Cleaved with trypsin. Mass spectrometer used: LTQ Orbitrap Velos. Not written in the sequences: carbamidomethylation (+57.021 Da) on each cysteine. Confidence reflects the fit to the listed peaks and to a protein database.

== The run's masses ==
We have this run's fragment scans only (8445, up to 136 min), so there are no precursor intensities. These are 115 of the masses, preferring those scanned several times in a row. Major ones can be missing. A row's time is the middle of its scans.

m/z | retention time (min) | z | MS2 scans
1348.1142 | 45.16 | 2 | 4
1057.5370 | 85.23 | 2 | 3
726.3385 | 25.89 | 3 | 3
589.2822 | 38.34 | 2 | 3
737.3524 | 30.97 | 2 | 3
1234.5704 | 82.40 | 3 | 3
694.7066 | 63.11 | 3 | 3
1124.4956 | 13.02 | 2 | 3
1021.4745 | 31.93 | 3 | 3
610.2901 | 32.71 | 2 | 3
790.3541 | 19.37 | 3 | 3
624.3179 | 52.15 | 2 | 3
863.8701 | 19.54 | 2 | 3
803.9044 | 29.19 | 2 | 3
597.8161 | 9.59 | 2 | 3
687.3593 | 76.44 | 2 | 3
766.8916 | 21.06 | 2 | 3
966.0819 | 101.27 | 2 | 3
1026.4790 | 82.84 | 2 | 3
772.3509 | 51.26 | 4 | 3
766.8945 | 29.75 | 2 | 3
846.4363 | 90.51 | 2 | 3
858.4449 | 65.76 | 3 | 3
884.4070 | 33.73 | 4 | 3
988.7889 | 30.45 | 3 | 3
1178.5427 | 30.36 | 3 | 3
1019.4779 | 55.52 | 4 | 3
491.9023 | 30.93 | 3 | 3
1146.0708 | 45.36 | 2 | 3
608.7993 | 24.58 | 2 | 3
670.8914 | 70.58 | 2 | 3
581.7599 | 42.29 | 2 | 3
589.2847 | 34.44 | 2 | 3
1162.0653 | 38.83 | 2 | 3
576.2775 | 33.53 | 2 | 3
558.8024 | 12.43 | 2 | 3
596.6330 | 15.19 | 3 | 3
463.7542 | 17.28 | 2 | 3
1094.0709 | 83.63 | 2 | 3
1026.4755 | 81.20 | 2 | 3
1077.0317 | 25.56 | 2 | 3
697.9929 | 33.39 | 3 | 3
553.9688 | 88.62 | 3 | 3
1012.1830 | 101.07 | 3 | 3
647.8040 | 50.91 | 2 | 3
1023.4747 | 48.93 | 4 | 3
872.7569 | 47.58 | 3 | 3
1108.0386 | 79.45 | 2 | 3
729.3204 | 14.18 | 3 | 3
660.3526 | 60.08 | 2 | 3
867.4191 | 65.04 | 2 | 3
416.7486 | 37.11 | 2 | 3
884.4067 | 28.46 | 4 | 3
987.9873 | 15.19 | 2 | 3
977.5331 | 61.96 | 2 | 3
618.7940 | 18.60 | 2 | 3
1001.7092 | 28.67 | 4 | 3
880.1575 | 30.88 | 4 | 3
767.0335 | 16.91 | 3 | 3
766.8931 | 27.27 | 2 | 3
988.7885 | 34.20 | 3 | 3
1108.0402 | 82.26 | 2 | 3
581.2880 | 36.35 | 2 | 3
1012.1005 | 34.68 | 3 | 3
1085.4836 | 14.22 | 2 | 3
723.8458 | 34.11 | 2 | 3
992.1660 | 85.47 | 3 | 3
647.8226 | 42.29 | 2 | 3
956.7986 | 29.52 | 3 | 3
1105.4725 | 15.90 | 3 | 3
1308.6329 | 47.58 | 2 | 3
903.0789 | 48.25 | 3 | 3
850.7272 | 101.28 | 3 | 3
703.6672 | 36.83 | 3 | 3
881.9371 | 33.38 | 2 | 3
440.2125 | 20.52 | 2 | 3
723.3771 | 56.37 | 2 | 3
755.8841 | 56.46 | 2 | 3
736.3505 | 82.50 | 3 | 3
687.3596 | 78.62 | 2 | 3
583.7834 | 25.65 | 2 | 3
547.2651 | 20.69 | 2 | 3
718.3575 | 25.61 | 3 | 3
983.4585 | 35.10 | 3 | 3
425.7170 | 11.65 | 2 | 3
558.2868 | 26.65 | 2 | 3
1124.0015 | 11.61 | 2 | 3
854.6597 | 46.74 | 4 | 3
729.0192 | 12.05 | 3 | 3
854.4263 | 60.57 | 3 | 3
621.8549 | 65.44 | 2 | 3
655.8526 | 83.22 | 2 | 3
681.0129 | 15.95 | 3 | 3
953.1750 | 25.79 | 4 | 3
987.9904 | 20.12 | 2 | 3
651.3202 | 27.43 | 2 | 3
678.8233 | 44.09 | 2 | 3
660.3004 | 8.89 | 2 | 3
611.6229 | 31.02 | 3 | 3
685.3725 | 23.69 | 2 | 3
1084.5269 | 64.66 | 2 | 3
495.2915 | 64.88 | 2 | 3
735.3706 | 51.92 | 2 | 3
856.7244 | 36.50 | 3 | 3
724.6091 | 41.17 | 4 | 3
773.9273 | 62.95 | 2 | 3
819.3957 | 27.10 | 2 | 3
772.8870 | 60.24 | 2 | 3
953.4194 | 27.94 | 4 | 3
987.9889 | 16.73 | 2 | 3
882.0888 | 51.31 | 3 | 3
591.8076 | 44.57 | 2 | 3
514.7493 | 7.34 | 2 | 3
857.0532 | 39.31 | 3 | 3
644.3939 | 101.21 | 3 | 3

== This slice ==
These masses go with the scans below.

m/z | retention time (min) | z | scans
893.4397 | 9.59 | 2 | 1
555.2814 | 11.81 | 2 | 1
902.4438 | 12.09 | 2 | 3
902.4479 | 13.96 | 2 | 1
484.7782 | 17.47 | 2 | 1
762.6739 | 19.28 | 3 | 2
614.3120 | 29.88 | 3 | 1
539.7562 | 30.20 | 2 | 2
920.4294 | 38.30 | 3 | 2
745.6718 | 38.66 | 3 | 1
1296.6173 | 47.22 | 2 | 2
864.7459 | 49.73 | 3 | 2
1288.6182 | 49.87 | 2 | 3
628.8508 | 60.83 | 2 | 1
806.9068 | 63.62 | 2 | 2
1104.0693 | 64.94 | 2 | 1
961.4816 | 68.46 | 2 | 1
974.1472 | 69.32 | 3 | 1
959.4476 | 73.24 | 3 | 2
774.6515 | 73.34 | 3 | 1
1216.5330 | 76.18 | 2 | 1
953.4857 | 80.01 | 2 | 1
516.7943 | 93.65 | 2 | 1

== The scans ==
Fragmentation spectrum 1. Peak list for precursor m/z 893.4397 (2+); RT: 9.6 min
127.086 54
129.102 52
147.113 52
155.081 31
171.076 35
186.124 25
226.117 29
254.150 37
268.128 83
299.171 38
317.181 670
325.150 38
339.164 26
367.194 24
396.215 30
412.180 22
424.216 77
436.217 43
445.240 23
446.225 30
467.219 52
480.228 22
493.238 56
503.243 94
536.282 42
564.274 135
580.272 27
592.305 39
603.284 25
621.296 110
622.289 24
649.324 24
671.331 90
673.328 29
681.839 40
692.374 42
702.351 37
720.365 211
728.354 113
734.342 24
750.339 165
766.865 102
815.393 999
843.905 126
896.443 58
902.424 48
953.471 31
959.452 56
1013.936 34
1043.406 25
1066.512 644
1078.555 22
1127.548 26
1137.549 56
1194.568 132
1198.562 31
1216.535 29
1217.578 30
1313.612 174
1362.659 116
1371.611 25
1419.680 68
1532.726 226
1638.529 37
Peak labels: {"147.113": "y1 +K", "317.181": "y3 +P[Oxidation]G", "446.225": "y4 +E", "503.243": "y5 +G", "671.331": "y7 +PA", "728.354": "y8 +G", "896.443": "y10 +PA", "953.471": "y11 +G", "1066.512": "y12 +P[Oxidation]", "1137.549": "y13 +A", "1194.568": "y14 +G", "1362.659": "y16 +PA", "681.839": "y16++", "1419.680": "y17 +G", "1532.726": "y18 +P[Oxidation]", "766.865": "y18++", "815.393": "y19++ +P", "843.905": "y20++ +G", "254.150": "b3 +VGP", "367.194": "b4 +P[Oxidation]", "424.216": "b5 +G", "592.305": "b7 +PA", "649.324": "b8 +G", "720.365": "b9 +A", "186.124": "y2-H2O", "299.171": "y3-H2O", "702.351": "b9-H2O", "129.102": "a2", "692.374": "a9", "127.086": "internal-GP-CO", "155.081": "internal-GP", "171.076": "internal-P[Oxidation]G", "226.117": "internal-GPA", "268.128": "internal-GPP[Oxidation]", "325.150": "internal-GPP[Oxidation]G", "339.164": "internal-P[Oxidation]GPA", "436.217": "internal-PP[Oxidation]GPA", "467.219": "internal-P[Oxidation]GPAGA", "493.238": "internal-PP[Oxidation]GPAG"}
Sequences that fit: {"VGPP[Oxidation]GPAGAP[Oxidation]GPAGPAGEP[Oxidation]GK": "75%", "another sequence or form": "25%"}

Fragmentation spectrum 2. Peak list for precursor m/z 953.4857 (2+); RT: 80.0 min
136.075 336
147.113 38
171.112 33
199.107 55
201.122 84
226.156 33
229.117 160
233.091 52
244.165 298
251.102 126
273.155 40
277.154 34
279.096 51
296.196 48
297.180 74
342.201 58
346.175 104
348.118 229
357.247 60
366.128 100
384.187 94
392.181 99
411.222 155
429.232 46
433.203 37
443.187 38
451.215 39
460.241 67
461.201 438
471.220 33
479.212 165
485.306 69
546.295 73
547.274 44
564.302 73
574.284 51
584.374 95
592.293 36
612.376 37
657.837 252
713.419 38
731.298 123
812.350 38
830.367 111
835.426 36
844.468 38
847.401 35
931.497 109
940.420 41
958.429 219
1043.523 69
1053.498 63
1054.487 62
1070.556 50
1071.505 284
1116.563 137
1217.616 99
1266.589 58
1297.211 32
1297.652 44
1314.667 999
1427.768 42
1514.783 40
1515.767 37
Peak labels: {"147.113": "y1 +K", "244.165": "y2 +P", "357.247": "y3 +L", "485.306": "y4 +Q", "584.374": "y5 +V", "713.419": "y6 +E", "931.497": "y8 +SM", "1116.563": "y10 +GQ", "1217.616": "y11 +T", "1314.667": "y12 +P", "657.837": "y12++", "1514.783": "y14 +SL", "229.117": "b2 +LN[Deamidated]", "392.181": "b3 +Y", "479.212": "b4 +S", "592.293": "b5 +L", "226.156": "y2-H2O", "1297.652": "y12-NH3", "461.201": "b4-H2O", "574.284": "b5-H2O", "201.122": "a2", "451.215": "a4", "564.302": "a5", "171.112": "internal-PT-CO", "199.107": "internal-PT", "233.091": "internal-YS-H2O", "251.102": "internal-YS", "279.096": "internal-N[Deamidated]Y", "348.118": "internal-N[Deamidated]YS-H2O", "366.128": "internal-N[Deamidated]YS", "384.187": "internal-PTGQ", "471.220": "internal-PTGQS", "136.075": "imm. Y"}
Sequences that fit: {"LN[Deamidated]YSLPTGQSMEVQLPK": "98%"}

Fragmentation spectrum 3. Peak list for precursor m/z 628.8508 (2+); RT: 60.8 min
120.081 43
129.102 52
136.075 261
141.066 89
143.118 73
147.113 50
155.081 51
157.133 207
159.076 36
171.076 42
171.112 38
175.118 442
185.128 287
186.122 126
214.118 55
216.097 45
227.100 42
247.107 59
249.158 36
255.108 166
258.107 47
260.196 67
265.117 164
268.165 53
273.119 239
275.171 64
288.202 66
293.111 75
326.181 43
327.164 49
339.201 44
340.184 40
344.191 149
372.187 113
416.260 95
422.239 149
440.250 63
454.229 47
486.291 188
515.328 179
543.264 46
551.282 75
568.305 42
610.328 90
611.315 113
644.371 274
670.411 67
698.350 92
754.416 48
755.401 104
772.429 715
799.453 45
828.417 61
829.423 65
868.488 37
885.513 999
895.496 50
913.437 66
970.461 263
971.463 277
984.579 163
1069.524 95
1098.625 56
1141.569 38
Peak labels: {"175.118": "y1 +R", "288.202": "y2 +L", "416.260": "y3 +Q", "515.328": "y4 +V", "644.371": "y5 +E", "772.429": "y6 +Q", "885.513": "y7 +L", "984.579": "y8 +V", "1098.625": "y9 +N", "159.076": "b2 +GT", "273.119": "b3 +N", "372.187": "b4 +V", "754.416": "y6-H2O", "755.401": "y6-NH3", "868.488": "y7-NH3", "141.066": "b2-H2O", "255.108": "b3-H2O", "344.191": "a4", "186.122": "internal-NV-CO", "214.118": "internal-NV", "216.097": "internal-TN", "258.107": "internal-QE"}
Sequences that fit: {"GTNVLQEVQLR": "99%"}
Further peaks fit a co-eluting peptide: LAVGSQFEFGAK, charge 2, m/z 627.33; its peaks: y1 147.113, b2 185.128, y3 275.171, y4 422.239, y5 551.282, y6 698.350, y8 913.437, y9 970.461, y10 1069.524

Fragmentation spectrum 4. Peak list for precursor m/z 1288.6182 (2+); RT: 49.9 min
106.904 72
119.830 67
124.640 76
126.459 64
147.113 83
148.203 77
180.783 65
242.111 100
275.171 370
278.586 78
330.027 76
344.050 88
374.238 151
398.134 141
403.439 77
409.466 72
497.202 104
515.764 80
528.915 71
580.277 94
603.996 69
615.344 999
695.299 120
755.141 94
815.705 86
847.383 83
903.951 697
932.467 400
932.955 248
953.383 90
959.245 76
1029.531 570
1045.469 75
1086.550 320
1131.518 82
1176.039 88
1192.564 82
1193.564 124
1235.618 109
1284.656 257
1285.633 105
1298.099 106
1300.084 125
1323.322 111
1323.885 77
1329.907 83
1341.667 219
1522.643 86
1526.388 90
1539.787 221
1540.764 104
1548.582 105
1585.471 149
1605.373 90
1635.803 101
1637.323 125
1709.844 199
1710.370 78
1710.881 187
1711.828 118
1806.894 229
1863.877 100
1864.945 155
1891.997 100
Peak labels: {"147.113": "y1 +K", "275.171": "y3 +GA", "374.238": "y4 +V", "615.344": "y7 +P[Oxidation]GA", "932.467": "y10 +P[Oxidation]GF", "1029.531": "y11 +P", "1086.550": "y12 +G", "1284.656": "y14 +PT", "1341.667": "y15 +G", "1539.787": "y17 +PT", "1709.844": "y19 +P[Oxidation]G", "1806.894": "y20 +P", "903.951": "y20++", "398.134": "b5-NH3", "497.202": "b6-NH3", "695.299": "b9-H2O", "242.111": "internal-P[Oxidation]GA"}
Sequences that fit: {"GNDGAVGAAGPP[Oxidation]GPTGPTGPP[Oxidation]GFP[Oxidation]GAVGAK": "40%", "another sequence or form": "60%"}

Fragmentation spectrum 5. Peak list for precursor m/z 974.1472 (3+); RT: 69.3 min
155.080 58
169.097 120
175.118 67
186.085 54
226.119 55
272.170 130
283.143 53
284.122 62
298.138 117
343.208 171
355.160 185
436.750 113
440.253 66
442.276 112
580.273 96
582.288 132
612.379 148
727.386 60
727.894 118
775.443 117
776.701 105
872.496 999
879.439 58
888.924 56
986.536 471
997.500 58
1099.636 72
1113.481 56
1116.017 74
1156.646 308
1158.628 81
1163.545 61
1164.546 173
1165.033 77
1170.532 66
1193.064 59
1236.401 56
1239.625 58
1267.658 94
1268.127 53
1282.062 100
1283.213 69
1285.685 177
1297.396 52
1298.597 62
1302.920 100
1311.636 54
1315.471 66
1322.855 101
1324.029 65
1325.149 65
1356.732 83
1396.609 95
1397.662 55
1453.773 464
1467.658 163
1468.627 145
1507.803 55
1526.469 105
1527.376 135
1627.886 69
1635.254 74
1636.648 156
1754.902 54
Peak labels: {"175.118": "y1 +R", "272.170": "y2 +P", "343.208": "y3 +A", "442.276": "y4 +V", "612.379": "y6 +GL", "775.443": "y7 +Y", "872.496": "y8 +P", "436.750": "y8++", "986.536": "y9 +N", "1099.636": "y10 +L", "1156.646": "y11 +G", "1285.685": "y12 +E", "1356.732": "y13 +A", "1453.773": "y14 +P", "727.386": "y14++", "186.085": "b3 +AGG", "1113.481": "b13", "1396.609": "b16 +GPE", "1467.658": "b17 +A", "1267.658": "y12-H2O", "1507.803": "y15-NH3", "155.080": "internal-GP", "169.097": "internal-AP", "226.119": "internal-PQ", "284.122": "internal-GPE", "298.138": "internal-PEA", "355.160": "internal-GPEA", "580.273": "internal-PQGPEA", "582.288": "internal-PAEGLN"}
Sequences that fit: {"AGGSN[Deamidated]GGSGNKPQGPEAPAEGLNPYGLVAPR": "70%", "AGGSNGGSGN[Deamidated]KPQGPEAPAEGLNPYGLVAPR": "15%", "another sequence or form": "15%"}
Positional isomers that this scan does not fully resolve.

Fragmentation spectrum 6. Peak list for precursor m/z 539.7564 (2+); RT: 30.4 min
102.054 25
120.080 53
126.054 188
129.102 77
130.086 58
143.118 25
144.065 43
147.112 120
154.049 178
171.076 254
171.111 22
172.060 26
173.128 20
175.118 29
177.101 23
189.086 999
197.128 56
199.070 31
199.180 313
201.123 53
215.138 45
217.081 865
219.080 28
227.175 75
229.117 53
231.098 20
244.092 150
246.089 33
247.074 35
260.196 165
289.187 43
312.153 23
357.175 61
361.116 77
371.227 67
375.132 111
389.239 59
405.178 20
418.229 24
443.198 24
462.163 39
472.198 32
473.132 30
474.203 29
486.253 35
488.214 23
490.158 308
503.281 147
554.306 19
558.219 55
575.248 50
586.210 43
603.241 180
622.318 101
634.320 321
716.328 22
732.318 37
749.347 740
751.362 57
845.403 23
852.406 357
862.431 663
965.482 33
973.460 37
Peak labels: {"147.112": "y1 +K", "260.196": "y2 +I", "389.239": "y3 +E", "503.281": "y4 +N", "634.320": "y5 +M", "749.347": "y6 +D", "862.431": "y7 +I", "217.081": "b2 +SE", "129.102": "y1-H2O", "130.086": "y1-NH3", "371.227": "y3-H2O", "486.253": "y4-NH3", "732.318": "y6-NH3", "845.403": "y7-NH3", "973.460": "y8-H2O", "199.070": "b2-H2O", "312.153": "b3-H2O", "558.219": "b5-H2O", "189.086": "a2", "201.123": "internal-ID-CO", "219.080": "internal-DM-CO", "229.117": "internal-ID", "244.092": "internal-NE", "246.089": "internal-MN", "247.074": "internal-DM", "357.175": "internal-NEI", "361.116": "internal-DMN", "375.132": "internal-MNE", "474.203": "internal-IDMN", "488.214": "internal-MNEI", "490.158": "internal-DMNE", "102.054": "imm. E"}
Sequences that fit: {"SEIDMNEIK": "99%"}

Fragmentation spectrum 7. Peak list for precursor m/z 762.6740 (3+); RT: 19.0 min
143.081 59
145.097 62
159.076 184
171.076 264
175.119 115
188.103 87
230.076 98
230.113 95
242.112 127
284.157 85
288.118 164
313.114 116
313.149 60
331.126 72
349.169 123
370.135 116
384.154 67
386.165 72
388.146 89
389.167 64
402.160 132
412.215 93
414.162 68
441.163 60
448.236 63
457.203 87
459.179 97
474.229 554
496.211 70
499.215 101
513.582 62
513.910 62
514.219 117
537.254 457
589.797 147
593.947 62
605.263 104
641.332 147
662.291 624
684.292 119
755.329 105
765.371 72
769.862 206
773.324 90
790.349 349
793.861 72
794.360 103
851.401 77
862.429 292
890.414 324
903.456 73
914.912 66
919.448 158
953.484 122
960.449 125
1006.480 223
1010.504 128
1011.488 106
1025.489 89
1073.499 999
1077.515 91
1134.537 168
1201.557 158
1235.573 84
Peak labels: {"175.119": "y1 +R", "474.229": "y4 +P[Oxidation]GE", "605.263": "y5 +M", "662.291": "y6 +G", "790.349": "y7 +Q", "960.449": "y9 +GL", "1073.499": "y10 +P[Oxidation]", "537.254": "y10++", "499.215": "b6", "457.203": "y4-NH3", "773.324": "y7-NH3", "230.113": "a3", "242.112": "internal-GPS", "331.126": "internal-GDTG", "412.215": "internal-P[Oxidation]GLQ"}
Sequences that fit: {"GSP[Oxidation]GPSGTP[Oxidation]GDTGP[Oxidation]P[Oxidation]GLQGMP[Oxidation]GER": "30%", "GSP[Oxidation]GP[Oxidation]SGTP[Oxidation]GDTGPP[Oxidation]GLQGMP[Oxidation]GER": "5%", "another sequence or form": "65%"}
Positional isomers that this scan does not fully resolve.

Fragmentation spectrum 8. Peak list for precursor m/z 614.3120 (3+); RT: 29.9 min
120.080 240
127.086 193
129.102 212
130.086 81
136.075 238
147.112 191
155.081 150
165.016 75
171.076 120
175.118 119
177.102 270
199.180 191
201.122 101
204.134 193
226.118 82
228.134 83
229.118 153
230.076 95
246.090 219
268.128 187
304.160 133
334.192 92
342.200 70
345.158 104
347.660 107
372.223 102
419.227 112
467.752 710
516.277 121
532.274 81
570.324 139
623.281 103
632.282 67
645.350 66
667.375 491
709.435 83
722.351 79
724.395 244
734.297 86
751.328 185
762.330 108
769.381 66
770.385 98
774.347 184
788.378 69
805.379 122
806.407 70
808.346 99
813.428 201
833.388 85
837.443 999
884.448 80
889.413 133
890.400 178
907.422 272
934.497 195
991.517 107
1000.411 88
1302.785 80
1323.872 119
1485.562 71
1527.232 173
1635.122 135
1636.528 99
Peak labels: {"147.112": "y1 +K", "204.134": "y2 +G", "570.324": "y6", "667.375": "y7 +P", "334.192": "y7++", "724.395": "y8 +G", "837.443": "y9 +P[Oxidation]", "419.227": "y9++", "934.497": "y10 +P", "467.752": "y10++", "991.517": "y11 +G", "907.422": "b11", "130.086": "y1-NH3", "889.413": "b11-H2O", "890.400": "b11-NH3", "129.102": "a2", "127.086": "internal-GP-CO", "155.081": "internal-GP", "171.076": "internal-P[Oxidation]G", "226.118": "internal-AGP", "268.128": "internal-GPP[Oxidation]"}
Sequences that fit: {"VGPP[Oxidation]GPSGNAGPP[Oxidation]GPP[Oxidation]GPVGK": "30%", "another sequence or form": "70%"}

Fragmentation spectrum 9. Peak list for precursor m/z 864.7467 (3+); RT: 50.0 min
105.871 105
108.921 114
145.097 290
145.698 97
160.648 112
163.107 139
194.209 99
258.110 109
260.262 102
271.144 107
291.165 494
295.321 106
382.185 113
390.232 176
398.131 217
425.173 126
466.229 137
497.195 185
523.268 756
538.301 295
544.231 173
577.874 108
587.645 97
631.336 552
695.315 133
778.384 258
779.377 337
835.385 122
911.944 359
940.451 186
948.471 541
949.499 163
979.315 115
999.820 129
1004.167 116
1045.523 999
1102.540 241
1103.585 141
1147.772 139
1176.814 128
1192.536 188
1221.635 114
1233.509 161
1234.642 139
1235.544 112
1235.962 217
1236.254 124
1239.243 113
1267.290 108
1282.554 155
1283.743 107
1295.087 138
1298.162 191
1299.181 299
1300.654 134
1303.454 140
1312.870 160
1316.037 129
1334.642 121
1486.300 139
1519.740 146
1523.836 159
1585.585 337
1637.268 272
Peak labels: none
Sequences that fit: not identified

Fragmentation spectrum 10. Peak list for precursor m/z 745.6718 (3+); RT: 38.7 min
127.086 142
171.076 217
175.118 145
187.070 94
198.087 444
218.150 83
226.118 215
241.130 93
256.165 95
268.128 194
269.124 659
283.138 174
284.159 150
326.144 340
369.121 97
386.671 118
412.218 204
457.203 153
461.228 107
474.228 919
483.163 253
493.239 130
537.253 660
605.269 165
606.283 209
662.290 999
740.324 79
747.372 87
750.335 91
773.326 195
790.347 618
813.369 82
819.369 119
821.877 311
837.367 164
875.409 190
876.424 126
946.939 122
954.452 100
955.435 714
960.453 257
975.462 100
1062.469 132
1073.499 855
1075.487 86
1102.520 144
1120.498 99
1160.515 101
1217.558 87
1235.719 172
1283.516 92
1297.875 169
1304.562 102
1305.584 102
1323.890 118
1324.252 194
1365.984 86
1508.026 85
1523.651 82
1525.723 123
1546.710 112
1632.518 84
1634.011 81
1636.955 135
Peak labels: {"175.118": "y1 +R", "474.228": "y4 +P[Oxidation]GE", "605.269": "y5 +M", "662.290": "y6 +G", "790.347": "y7 +Q", "960.453": "y9 +GL", "1073.499": "y10 +P[Oxidation]", "537.253": "y10++", "457.203": "y4-NH3", "773.326": "y7-NH3", "386.671": "y7-H2O++", "226.118": "internal-AGP", "268.128": "internal-GPP[Oxidation]", "284.159": "internal-P[Oxidation]GL", "412.218": "internal-P[Oxidation]GLQ"}
Sequences that fit: {"GAAGPDGPP[Oxidation]GAQGP[Oxidation]P[Oxidation]GLQGMP[Oxidation]GER": "15%", "GAAGP[Oxidation]DGPP[Oxidation]GAQGPP[Oxidation]GLQGMP[Oxidation]GER": "10%", "GAAGPDGP[Oxidation]P[Oxidation]GAQGPP[Oxidation]GLQGMP[Oxidation]GER": "10%", "another sequence or form": "65%"}
Positional isomers that this scan does not fully resolve.

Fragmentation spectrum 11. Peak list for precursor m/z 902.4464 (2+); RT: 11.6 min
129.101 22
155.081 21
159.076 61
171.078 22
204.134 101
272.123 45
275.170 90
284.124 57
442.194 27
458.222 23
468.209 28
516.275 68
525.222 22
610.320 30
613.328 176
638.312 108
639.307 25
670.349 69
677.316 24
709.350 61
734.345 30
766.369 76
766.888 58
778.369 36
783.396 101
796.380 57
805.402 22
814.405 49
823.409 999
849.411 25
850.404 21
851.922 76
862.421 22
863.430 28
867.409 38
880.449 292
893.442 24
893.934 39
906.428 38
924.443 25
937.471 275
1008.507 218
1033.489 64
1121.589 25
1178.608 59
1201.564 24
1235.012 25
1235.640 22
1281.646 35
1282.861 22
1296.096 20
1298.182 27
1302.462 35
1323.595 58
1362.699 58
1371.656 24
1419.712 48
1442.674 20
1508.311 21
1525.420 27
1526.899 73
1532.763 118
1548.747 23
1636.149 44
Peak labels: {"204.134": "y2 +GK", "275.170": "y3 +A", "516.275": "y6 +P[Oxidation]GA", "613.328": "y7 +P", "670.349": "y8 +G", "783.396": "y9 +P[Oxidation]", "880.449": "y10 +P", "937.471": "y11 +G", "1008.507": "y12 +A", "1121.589": "y13 +I", "1178.608": "y14 +G", "1362.699": "y16 +PS", "1419.712": "y17 +G", "1532.763": "y18 +P[Oxidation]", "766.888": "y18++", "823.409": "y19++ +P[Oxidation]", "851.922": "y20++ +G", "159.076": "b2 +TG", "272.123": "b3 +P[Oxidation]", "442.194": "b5 +P[Oxidation]G", "796.380": "b9", "867.409": "b10 +A", "924.443": "b11 +G", "129.101": "y1-H2O", "766.369": "y9-NH3", "863.430": "y10-NH3", "814.405": "y19-H2O++", "778.369": "b9-H2O", "849.411": "b10-H2O", "906.428": "b11-H2O", "893.442": "parent-H2O++", "893.934": "parent-NH3++", "155.081": "internal-GP", "171.078": "internal-GP[Oxidation]", "284.124": "internal-GP[Oxidation]P[Oxidation]", "468.209": "internal-P[Oxidation]P[Oxidation]GPS"}
Sequences that fit: {"TGP[Oxidation]P[Oxidation]GPSGIAGPP[Oxidation]GPP[Oxidation]GAAGK": "75%", "another sequence or form": "25%"}

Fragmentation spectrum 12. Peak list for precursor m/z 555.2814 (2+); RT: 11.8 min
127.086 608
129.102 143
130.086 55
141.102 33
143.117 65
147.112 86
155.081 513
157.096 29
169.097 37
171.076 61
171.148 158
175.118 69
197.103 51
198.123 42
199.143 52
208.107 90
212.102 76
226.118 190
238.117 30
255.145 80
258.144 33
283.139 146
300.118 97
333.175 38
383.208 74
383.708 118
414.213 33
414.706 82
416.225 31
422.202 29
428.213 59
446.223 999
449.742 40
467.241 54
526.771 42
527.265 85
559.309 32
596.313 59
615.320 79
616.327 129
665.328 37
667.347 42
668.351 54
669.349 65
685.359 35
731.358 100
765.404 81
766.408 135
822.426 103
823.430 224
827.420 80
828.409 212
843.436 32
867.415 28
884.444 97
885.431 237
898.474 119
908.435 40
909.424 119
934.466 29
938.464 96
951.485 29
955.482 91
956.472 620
Peak labels: {"147.112": "y1 +K", "333.175": "y3 +GE", "446.223": "y4 +P[Oxidation]", "559.309": "y5 +I", "616.327": "y6 +G", "827.420": "y8 +PN", "414.213": "y8++", "884.444": "y9 +G", "955.482": "y10 +A", "526.771": "y11++ +P", "155.081": "b2 +GP", "226.118": "b3 +A", "283.139": "b4 +G", "129.102": "y1-H2O", "130.086": "y1-NH3", "258.144": "y2-H2O", "428.213": "y4-H2O", "867.415": "y9-NH3", "208.107": "b3-H2O", "127.086": "a2", "198.123": "a3", "255.145": "a4", "141.102": "internal-PA-CO", "169.097": "internal-PA", "171.076": "internal-P[Oxidation]G", "212.102": "internal-PN", "300.118": "internal-P[Oxidation]GE"}
Sequences that fit: {"GPAGPNGIP[Oxidation]GEK": "90%"}

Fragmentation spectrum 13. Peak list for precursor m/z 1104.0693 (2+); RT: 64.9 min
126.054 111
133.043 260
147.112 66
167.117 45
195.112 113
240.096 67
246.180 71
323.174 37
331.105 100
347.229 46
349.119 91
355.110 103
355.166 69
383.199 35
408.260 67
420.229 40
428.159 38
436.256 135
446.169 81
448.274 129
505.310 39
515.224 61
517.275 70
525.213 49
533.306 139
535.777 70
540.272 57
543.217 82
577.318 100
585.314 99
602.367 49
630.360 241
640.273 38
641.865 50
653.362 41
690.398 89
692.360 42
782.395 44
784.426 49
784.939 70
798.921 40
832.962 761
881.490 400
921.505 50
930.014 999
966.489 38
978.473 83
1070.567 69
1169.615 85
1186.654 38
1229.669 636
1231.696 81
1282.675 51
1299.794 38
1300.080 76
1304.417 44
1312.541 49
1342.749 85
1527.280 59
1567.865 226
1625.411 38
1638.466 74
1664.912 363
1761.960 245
Peak labels: {"147.112": "y1 +K", "246.180": "y2 +V", "347.229": "y3 +T", "448.274": "y4 +T", "577.318": "y5 +E", "690.398": "y6 +I", "1229.669": "y11", "1342.749": "y12 +I", "1567.865": "y14 +PQ", "784.426": "y14++", "1664.912": "y15 +P", "832.962": "y15++", "1761.960": "y16 +P", "881.490": "y16++", "930.014": "y17++ +P", "349.119": "b3 +TSC", "446.169": "b4 +P", "543.217": "b5 +P", "640.273": "b6 +P", "978.473": "b9 +PQI", "921.505": "y17-NH3++", "331.105": "b3-H2O", "428.159": "b4-H2O", "525.213": "b5-H2O", "515.224": "a5", "167.117": "internal-PP-CO", "195.112": "internal-PP", "436.256": "internal-PPQI", "517.275": "internal-PPPPQ", "533.306": "internal-PPPQI", "540.272": "internal-PNTQV", "630.360": "internal-PPPPQI", "653.362": "internal-PNTQVI", "133.043": "imm. C(cam)"}
Sequences that fit: {"TSCPPPPQIPNTQVIETTVK": "99%"}

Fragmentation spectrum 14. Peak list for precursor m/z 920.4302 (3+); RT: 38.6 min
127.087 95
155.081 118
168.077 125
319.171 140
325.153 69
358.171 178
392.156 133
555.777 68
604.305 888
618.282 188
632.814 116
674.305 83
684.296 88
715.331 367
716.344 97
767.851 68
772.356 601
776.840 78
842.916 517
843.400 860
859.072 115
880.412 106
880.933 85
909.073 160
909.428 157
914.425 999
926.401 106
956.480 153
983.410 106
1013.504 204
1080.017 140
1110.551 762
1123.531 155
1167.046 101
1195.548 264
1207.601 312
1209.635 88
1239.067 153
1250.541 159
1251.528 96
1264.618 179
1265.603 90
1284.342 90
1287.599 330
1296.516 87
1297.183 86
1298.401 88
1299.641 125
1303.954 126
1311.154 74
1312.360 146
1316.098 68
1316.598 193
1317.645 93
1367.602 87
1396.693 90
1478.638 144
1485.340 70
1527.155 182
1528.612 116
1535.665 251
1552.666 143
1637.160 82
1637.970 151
Peak labels: {"319.171": "y3 +SGR", "618.282": "y6 +P[Oxidation]GE", "715.331": "y7 +P", "358.171": "y7++", "772.356": "y8 +G", "843.400": "y9 +A", "956.480": "y10 +L", "1013.504": "y11 +G", "1110.551": "y12 +P", "555.777": "y12++", "1207.601": "y13 +P", "604.305": "y13++", "1264.618": "y14 +G", "632.814": "y14++", "880.412": "y19++", "1080.017": "y23++", "1123.531": "y24++ +S", "1167.046": "y25++ +S", "1195.548": "y26++ +G", "1239.067": "y27++ +S", "1287.599": "y28++ +P", "1316.098": "y29++ +G", "1552.666": "b17", "776.840": "b17++", "168.077": "b2-H2O", "926.401": "b10-NH3", "983.410": "b11-NH3", "1250.541": "b14-NH3", "674.305": "b15-NH3++", "1478.638": "b16-NH3", "1535.665": "b17-NH3", "914.425": "parent-H2O+++", "127.087": "internal-GP-CO", "155.081": "internal-GP", "1316.598": "y29++ isotope"}
Sequences that fit: {"QGPSGSSGERGPP[Oxidation]GPMGPPGLAGPP[Oxidation]GESGR": "70%", "another sequence or form": "30%"}

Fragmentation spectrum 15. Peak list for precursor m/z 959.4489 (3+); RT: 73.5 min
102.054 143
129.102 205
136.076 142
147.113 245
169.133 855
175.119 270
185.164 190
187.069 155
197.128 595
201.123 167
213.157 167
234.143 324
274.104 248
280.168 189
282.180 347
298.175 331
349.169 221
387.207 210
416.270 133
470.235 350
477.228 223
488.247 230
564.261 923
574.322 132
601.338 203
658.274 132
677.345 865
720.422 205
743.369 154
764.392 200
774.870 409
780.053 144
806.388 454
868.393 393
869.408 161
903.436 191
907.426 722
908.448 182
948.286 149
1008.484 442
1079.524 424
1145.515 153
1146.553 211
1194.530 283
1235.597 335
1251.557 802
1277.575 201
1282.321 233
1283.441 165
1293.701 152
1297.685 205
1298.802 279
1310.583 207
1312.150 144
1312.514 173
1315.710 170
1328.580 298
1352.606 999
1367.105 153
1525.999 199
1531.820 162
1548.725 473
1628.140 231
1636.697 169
Peak labels: {"147.113": "y1 +K", "234.143": "y2 +S", "349.169": "y3 +D", "477.228": "y4 +Q", "564.261": "y5 +S", "677.345": "y6 +L", "806.388": "y7 +E", "907.426": "y8 +T", "1008.484": "y9 +T", "1079.524": "y10 +A", "1194.530": "y11 +D", "1251.557": "y12 +G", "1352.606": "y13 +T", "1548.725": "y15 +PV", "774.870": "y15++", "201.123": "b2 +IS", "1328.580": "b13", "129.102": "y1-H2O", "282.180": "b3-H2O", "601.338": "b6-H2O", "764.392": "b7-H2O", "1310.583": "b13-H2O", "169.133": "internal-PV-CO", "187.069": "internal-GE", "197.128": "internal-PV", "274.104": "internal-SGE", "298.175": "internal-PVT", "102.054": "imm. E", "136.076": "imm. Y"}
Sequences that fit: {"ISVFATYSSGEGEPVTGDATTELSQDSK": "99%"}

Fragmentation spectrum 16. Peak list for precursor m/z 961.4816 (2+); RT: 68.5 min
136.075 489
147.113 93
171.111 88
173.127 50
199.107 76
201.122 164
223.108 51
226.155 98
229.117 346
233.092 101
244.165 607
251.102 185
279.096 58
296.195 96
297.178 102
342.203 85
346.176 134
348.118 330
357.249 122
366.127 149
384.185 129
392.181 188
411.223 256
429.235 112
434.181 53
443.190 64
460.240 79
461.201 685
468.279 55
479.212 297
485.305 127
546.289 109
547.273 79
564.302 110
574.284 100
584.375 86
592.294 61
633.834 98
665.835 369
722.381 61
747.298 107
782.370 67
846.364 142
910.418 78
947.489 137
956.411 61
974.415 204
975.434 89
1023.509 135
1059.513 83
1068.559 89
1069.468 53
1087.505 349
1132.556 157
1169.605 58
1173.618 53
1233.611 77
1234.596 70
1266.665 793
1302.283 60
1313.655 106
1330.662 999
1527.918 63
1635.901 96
Compared with scan 2, the neutral mass is about 15.99 Da heavier. Recurring here: scan 2's b3, b4, b5, y1, y2, y3, y4 and y5. Shifted by that mass, divided by the ion's charge: scan 2's y8 to 947.489, y10 to 1132.556, y11 to 1233.611, y12 to 1330.662, y12++ to 665.835.
Peak labels: {"147.113": "y1 +K", "244.165": "y2 +P", "357.249": "y3 +L", "485.305": "y4 +Q", "584.375": "y5 +V", "947.489": "y8 +SM[Oxidation]E", "1132.556": "y10 +GQ", "1233.611": "y11 +T", "1330.662": "y12 +P", "665.835": "y12++", "722.381": "y13++ +L", "229.117": "b2 +LN[Deamidated]", "392.181": "b3 +Y", "479.212": "b4 +S", "592.294": "b5 +L", "226.155": "y2-H2O", "468.279": "y4-NH3", "1068.559": "y10-CH4SO", "1169.605": "y11-CH4SO", "1266.665": "y12-CH4SO", "633.834": "y12-CH4SO++", "461.201": "b4-H2O", "574.284": "b5-H2O", "201.122": "a2", "564.302": "a5", "171.111": "internal-PT-CO", "199.107": "internal-PT", "223.108": "internal-YS-CO", "233.092": "internal-YS-H2O", "251.102": "internal-YS", "279.096": "internal-N[Deamidated]Y", "348.118": "internal-N[Deamidated]YS-H2O", "366.127": "internal-N[Deamidated]YS", "384.185": "internal-PTGQ", "136.075": "imm. Y"}
Sequences that fit: {"LN[Deamidated]YSLPTGQSM[Oxidation]EVQLPK": "98%"}

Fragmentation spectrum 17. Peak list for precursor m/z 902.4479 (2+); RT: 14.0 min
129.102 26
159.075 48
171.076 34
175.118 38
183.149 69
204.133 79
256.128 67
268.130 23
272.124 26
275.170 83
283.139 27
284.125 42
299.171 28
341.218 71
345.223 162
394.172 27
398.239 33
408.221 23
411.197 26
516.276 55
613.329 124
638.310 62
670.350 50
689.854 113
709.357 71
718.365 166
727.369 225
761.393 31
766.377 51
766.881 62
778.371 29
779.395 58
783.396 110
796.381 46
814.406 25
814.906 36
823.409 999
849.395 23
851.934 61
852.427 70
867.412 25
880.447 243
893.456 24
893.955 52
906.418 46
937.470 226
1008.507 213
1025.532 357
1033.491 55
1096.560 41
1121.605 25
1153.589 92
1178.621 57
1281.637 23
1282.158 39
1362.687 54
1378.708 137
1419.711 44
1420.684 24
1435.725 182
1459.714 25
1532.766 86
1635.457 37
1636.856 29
Peak labels: {"204.133": "y2 +GK", "275.170": "y3 +A", "516.276": "y6 +P[Oxidation]GA", "613.329": "y7 +P", "670.350": "y8 +G", "783.396": "y9 +P[Oxidation]", "880.447": "y10 +P", "937.470": "y11 +G", "1008.507": "y12 +A", "1121.605": "y13 +I", "1178.621": "y14 +G", "1378.708": "y16 +P[Oxidation]S", "689.854": "y16++", "1435.725": "y17 +G", "718.365": "y17++", "1532.766": "y18 +P", "766.881": "y18++", "823.409": "y19++ +P[Oxidation]", "851.934": "y20++ +G", "159.075": "b2 +TG", "272.124": "b3 +P[Oxidation]", "796.381": "b9", "867.412": "b10 +A", "129.102": "y1-H2O", "766.377": "y9-NH3", "709.357": "y17-H2O++", "814.406": "y19-H2O++", "814.906": "y19-NH3++", "778.371": "b9-H2O", "849.395": "b10-H2O", "906.418": "b11-H2O", "171.076": "internal-GP[Oxidation]", "268.130": "internal-GP[Oxidation]P", "299.171": "internal-GIAG"}
Sequences that fit: {"TGP[Oxidation]PGP[Oxidation]SGIAGPP[Oxidation]GPP[Oxidation]GAAGK": "35%", "TGP[Oxidation]P[Oxidation]GPSGIAGPP[Oxidation]GPP[Oxidation]GAAGK": "35%", "another sequence or form": "30%"}
Positional isomers that this scan does not fully resolve.

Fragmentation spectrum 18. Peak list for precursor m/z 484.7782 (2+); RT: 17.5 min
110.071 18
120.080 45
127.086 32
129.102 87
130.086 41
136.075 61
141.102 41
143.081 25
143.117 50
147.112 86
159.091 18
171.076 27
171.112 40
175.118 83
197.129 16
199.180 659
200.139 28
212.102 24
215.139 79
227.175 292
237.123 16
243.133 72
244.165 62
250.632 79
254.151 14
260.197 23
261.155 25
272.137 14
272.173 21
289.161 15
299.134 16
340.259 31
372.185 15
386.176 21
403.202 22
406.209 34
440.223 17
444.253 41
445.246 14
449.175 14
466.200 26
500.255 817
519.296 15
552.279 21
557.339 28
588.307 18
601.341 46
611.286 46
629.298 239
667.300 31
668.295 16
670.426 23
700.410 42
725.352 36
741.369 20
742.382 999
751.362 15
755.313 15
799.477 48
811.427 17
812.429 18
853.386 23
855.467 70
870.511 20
Peak labels: {"175.118": "y1 +R", "289.161": "y2 +N", "403.202": "y3 +N", "500.255": "y4 +P", "250.632": "y4++", "629.298": "y5 +E", "742.382": "y6 +L", "855.467": "y7 +I", "227.175": "b2 +LI", "340.259": "b3 +L", "272.137": "y2-NH3", "386.176": "y3-NH3", "611.286": "y5-H2O", "725.352": "y6-NH3", "199.180": "a2", "212.102": "internal-PN", "215.139": "internal-LE-CO", "243.133": "internal-LE"}
Sequences that fit: {"LILEPNNR": "99%"}

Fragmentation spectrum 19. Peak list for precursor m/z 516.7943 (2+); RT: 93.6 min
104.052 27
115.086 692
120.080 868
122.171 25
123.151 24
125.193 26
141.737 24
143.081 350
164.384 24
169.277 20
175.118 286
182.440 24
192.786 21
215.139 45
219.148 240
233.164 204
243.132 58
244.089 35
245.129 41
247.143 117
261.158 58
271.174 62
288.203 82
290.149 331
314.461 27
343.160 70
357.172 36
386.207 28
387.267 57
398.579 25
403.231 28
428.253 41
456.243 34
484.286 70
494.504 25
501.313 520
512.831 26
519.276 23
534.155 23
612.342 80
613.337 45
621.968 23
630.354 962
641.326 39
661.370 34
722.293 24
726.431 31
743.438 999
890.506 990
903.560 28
Peak labels: {"175.118": "y1 +R", "290.149": "y2 +D", "403.231": "y3 +I", "501.313": "b4", "630.354": "b5 +E", "743.438": "b6 +I", "386.207": "y3-NH3", "484.286": "b4-NH3", "612.342": "b5-H2O", "613.337": "b5-NH3", "726.431": "b6-NH3", "215.139": "internal-EI-CO", "243.132": "internal-EI", "104.052": "imm. M"}
Sequences that fit: {"MKLKEIDR": "25%", "another sequence or form": "75%"}

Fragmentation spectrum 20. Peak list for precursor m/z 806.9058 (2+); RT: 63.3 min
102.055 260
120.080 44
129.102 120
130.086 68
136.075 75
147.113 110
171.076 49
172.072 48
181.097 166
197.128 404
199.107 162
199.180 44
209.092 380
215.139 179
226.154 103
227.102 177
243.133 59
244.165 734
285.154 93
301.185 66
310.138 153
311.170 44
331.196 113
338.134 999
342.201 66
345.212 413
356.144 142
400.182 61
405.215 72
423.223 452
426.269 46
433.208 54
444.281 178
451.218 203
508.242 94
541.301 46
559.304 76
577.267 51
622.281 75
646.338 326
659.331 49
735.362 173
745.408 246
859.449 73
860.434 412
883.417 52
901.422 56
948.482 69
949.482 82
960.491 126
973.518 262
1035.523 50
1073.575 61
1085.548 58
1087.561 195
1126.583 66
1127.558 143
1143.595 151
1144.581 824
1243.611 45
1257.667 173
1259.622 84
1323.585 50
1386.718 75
Peak labels: {"147.113": "y1 +K", "244.165": "y2 +P", "345.212": "y3 +T", "444.281": "y4 +V", "559.304": "y5 +D", "646.338": "y6 +S", "745.408": "y7 +V", "860.434": "y8 +N[Deamidated]", "973.518": "y9 +L", "1087.561": "y10 +N", "1144.581": "y11 +G", "1257.667": "y12 +I", "1386.718": "y13 +E", "227.102": "b2 +EP", "356.144": "b3 +E", "129.102": "y1-H2O", "130.086": "y1-NH3", "226.154": "y2-H2O", "426.269": "y4-H2O", "541.301": "y5-H2O", "1127.558": "y11-NH3", "209.092": "b2-H2O", "338.134": "b3-H2O", "451.218": "b4-H2O", "508.242": "b5-H2O", "622.281": "b6-H2O", "735.362": "b7-H2O", "102.055": "a1", "199.107": "a2", "172.072": "internal-GN", "215.139": "internal-EI-CO", "243.133": "internal-EI", "285.154": "internal-IGN", "400.182": "internal-GNLN[Deamidated]"}
Sequences that fit: {"EPEIGNLN[Deamidated]VSDVTPK": "99%"}

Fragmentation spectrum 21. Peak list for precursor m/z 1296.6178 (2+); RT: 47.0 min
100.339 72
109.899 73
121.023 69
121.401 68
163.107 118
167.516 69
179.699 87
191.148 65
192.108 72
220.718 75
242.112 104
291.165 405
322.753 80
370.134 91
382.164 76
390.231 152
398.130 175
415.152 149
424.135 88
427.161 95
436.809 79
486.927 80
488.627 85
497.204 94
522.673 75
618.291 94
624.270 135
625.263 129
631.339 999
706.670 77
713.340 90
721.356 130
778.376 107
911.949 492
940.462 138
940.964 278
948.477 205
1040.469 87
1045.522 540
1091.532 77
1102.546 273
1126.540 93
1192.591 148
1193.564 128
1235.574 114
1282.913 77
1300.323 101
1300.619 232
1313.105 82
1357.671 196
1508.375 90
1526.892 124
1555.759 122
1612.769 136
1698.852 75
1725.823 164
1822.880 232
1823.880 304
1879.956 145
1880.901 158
Peak labels: none
Sequences that fit: no reliable match

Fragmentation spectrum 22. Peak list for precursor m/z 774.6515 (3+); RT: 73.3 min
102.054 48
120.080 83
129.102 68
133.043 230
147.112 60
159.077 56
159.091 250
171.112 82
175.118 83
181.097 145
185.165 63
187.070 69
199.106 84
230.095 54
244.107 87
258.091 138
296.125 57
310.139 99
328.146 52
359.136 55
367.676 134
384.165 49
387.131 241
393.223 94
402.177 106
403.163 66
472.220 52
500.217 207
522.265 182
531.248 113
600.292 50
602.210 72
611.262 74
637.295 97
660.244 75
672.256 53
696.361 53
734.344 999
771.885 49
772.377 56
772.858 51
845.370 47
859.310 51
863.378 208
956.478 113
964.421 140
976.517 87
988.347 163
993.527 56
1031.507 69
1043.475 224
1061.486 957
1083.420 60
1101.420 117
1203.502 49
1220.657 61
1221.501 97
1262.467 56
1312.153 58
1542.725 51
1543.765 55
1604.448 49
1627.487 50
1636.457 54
Peak labels: {"175.118": "y1 +R", "393.223": "y3 +AF", "522.265": "y4 +E", "637.295": "y5 +D", "734.344": "y6 +P", "367.676": "y6++", "863.378": "y7 +E", "964.421": "y8 +T", "1061.486": "y9 +P", "531.248": "y9++", "1221.501": "y10 +C", "611.262": "y10++", "187.070": "b2 +GE", "602.210": "b6", "859.310": "b8 +PC", "988.347": "b9 +E", "1101.420": "b10 +L", "845.370": "y7-H2O", "1043.475": "y9-H2O", "1203.502": "y10-H2O", "1083.420": "b10-H2O", "159.077": "a2", "171.112": "internal-PT-CO", "181.097": "internal-PT-H2O", "199.106": "internal-PT", "230.095": "internal-PC-CO", "244.107": "internal-GW", "258.091": "internal-PC", "359.136": "internal-WGD", "387.131": "internal-PCE", "403.163": "internal-CEL", "472.220": "internal-LCPT", "500.217": "internal-PCEL", "660.244": "internal-PCELC", "102.054": "imm. E", "120.080": "imm. F", "133.043": "imm. C(cam)", "159.091": "imm. W"}
Sequences that fit: {"GEGWGDPCELCPTEPDEAFR": "99%"}

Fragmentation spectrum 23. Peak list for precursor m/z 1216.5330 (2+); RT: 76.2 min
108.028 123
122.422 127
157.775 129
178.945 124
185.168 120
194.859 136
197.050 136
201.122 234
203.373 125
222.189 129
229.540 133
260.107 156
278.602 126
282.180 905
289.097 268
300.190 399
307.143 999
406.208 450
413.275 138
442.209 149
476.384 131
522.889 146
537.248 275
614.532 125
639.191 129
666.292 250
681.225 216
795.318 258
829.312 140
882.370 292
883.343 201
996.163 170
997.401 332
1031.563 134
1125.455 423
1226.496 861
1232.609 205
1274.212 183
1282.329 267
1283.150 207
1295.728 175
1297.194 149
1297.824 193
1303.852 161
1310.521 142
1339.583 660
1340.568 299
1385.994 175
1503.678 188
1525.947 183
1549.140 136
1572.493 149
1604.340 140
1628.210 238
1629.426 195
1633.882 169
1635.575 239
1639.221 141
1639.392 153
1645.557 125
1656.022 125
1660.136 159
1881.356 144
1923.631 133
Peak labels: {"307.143": "y2 +CK", "406.208": "y3 +V", "537.248": "y4 +M", "666.292": "y5 +E", "882.370": "y7 +SE", "997.401": "y8 +D", "1125.455": "y9 +Q", "1226.496": "y10 +T", "1339.583": "y11 +L", "201.122": "b2 +LS", "300.190": "b3 +V", "413.275": "b4 +L", "282.180": "b3-H2O", "260.107": "internal-VC", "289.097": "internal-CQ"}
Sequences that fit: {"LSVLCQDNYLTQDSEEMVCK": "99%"}

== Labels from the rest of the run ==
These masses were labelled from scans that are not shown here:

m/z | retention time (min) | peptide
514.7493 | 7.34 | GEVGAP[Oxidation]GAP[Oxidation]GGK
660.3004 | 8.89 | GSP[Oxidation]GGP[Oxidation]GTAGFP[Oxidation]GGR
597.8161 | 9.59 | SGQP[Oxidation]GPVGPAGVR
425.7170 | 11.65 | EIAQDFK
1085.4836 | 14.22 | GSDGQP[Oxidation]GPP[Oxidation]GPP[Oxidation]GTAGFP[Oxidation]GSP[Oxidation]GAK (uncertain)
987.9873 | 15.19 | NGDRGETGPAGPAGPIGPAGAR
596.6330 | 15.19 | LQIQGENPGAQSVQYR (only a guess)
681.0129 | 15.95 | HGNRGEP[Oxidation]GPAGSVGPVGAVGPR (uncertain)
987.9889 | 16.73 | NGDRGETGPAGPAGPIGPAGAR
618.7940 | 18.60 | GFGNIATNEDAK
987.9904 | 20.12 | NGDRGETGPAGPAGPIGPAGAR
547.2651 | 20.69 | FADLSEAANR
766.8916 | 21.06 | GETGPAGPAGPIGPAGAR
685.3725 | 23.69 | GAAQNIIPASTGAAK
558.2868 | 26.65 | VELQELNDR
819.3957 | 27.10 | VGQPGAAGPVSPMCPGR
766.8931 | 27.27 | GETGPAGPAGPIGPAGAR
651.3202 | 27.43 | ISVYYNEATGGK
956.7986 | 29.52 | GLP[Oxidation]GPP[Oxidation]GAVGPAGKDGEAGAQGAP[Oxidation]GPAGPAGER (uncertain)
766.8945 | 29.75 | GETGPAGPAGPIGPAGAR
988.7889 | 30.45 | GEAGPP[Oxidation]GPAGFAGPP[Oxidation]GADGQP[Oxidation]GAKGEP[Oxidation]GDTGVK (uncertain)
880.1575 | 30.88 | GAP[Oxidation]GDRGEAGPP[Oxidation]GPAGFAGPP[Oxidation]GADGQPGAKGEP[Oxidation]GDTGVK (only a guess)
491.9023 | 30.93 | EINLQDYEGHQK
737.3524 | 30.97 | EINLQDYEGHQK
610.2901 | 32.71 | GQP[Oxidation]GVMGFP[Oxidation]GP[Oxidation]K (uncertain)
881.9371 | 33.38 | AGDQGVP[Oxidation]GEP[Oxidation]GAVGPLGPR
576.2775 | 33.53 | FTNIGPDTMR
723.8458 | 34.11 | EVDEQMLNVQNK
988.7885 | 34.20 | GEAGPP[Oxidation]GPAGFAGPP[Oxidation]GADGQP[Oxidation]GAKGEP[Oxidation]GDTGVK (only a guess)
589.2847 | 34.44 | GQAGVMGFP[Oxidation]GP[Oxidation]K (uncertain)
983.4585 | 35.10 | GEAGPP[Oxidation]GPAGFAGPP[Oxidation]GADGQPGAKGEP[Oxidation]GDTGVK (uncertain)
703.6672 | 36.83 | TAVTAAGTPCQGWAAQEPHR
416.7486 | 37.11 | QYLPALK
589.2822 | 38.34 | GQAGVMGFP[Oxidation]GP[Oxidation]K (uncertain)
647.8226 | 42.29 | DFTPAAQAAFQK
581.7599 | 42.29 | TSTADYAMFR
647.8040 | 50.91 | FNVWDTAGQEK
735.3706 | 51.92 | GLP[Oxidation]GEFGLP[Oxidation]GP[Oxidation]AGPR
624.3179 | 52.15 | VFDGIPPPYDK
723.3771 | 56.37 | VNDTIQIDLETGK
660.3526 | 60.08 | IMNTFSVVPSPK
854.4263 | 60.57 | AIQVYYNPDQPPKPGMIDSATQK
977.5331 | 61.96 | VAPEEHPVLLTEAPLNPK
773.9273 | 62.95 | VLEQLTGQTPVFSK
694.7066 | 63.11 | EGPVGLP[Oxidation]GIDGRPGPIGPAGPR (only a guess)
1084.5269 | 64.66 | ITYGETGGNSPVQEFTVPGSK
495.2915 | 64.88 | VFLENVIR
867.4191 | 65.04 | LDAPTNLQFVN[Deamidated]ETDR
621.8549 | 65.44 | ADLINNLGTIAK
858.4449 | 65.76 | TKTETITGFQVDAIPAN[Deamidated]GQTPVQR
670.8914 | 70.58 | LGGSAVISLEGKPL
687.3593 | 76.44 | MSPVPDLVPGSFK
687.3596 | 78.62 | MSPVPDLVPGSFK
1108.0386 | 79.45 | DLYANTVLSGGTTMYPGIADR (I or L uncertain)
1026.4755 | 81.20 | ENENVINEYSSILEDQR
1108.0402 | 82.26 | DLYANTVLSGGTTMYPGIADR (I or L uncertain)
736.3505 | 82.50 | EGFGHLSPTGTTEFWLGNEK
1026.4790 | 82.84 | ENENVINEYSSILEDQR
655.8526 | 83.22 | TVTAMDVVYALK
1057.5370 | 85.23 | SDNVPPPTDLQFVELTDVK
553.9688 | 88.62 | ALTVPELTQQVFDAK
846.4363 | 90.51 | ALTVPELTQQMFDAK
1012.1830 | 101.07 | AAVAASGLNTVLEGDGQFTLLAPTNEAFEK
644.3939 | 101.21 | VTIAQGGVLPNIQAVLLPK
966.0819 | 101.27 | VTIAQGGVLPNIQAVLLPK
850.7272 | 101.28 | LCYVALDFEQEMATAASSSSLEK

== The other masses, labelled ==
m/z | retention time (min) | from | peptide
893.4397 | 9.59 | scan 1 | VGPP[Oxidation]GPAGAP[Oxidation]GPAGPAGEP[Oxidation]GK (uncertain)
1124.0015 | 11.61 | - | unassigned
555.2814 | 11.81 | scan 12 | GPAGPNGIP[Oxidation]GEK
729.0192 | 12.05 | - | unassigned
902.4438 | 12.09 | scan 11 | TGP[Oxidation]P[Oxidation]GPSGIAGPP[Oxidation]GPP[Oxidation]GAAGK (uncertain)
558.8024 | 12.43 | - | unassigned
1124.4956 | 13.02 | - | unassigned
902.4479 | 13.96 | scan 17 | TGP[Oxidation]PGP[Oxidation]SGIAGPP[Oxidation]GPP[Oxidation]GAAGK (only a guess)
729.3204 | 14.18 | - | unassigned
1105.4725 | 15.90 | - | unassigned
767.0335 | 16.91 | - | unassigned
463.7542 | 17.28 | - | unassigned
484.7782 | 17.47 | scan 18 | LILEPNNR
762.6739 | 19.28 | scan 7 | GSP[Oxidation]GPSGTP[Oxidation]GDTGP[Oxidation]P[Oxidation]GLQGMP[Oxidation]GER (only a guess)
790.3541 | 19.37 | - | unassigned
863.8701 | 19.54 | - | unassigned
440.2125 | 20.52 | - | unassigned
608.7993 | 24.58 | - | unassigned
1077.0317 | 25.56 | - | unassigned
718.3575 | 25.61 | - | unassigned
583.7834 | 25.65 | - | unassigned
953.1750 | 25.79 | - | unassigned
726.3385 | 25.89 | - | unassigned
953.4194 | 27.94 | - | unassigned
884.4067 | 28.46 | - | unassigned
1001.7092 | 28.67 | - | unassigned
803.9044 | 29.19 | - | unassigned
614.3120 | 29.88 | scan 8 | VGPP[Oxidation]GPSGNAGPP[Oxidation]GPP[Oxidation]GPVGK (only a guess)
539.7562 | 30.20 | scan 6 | SEIDMNEIK
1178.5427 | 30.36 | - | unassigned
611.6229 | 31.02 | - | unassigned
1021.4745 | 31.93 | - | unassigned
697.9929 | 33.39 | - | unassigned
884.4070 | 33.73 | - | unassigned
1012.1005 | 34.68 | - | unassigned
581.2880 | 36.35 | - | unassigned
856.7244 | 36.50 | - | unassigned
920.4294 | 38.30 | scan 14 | QGPSGSSGERGPP[Oxidation]GPMGPPGLAGPP[Oxidation]GESGR (uncertain)
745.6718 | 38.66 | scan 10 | GAAGPDGPP[Oxidation]GAQGP[Oxidation]P[Oxidation]GLQGMP[Oxidation]GER (only a guess)
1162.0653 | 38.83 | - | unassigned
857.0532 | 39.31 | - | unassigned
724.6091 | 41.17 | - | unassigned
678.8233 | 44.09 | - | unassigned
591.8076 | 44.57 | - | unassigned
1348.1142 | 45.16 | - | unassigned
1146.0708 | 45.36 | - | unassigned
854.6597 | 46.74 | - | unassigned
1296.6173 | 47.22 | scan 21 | unassigned
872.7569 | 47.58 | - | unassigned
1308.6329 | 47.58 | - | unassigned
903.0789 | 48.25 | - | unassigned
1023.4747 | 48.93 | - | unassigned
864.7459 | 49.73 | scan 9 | unassigned
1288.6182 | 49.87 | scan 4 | GNDGAVGAAGPP[Oxidation]GPTGPTGPP[Oxidation]GFP[Oxidation]GAVGAK (only a guess)
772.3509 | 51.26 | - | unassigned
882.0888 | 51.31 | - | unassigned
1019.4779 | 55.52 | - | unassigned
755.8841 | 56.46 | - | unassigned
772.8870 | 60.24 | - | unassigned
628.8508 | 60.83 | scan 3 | GTNVLQEVQLR
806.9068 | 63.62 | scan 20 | EPEIGNLN[Deamidated]VSDVTPK
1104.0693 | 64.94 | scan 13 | TSCPPPPQIPNTQVIETTVK
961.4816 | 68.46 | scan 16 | LN[Deamidated]YSLPTGQSM[Oxidation]EVQLPK
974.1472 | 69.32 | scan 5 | AGGSN[Deamidated]GGSGNKPQGPEAPAEGLNPYGLVAPR (site uncertain)
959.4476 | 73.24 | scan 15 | ISVFATYSSGEGEPVTGDATTELSQDSK
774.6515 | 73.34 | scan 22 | GEGWGDPCELCPTEPDEAFR
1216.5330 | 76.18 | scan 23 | LSVLCQDNYLTQDSEEMVCK
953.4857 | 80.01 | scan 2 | LN[Deamidated]YSLPTGQSMEVQLPK
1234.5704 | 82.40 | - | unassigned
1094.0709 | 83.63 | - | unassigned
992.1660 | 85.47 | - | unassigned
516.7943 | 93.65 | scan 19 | MKLKEIDR (only a guess)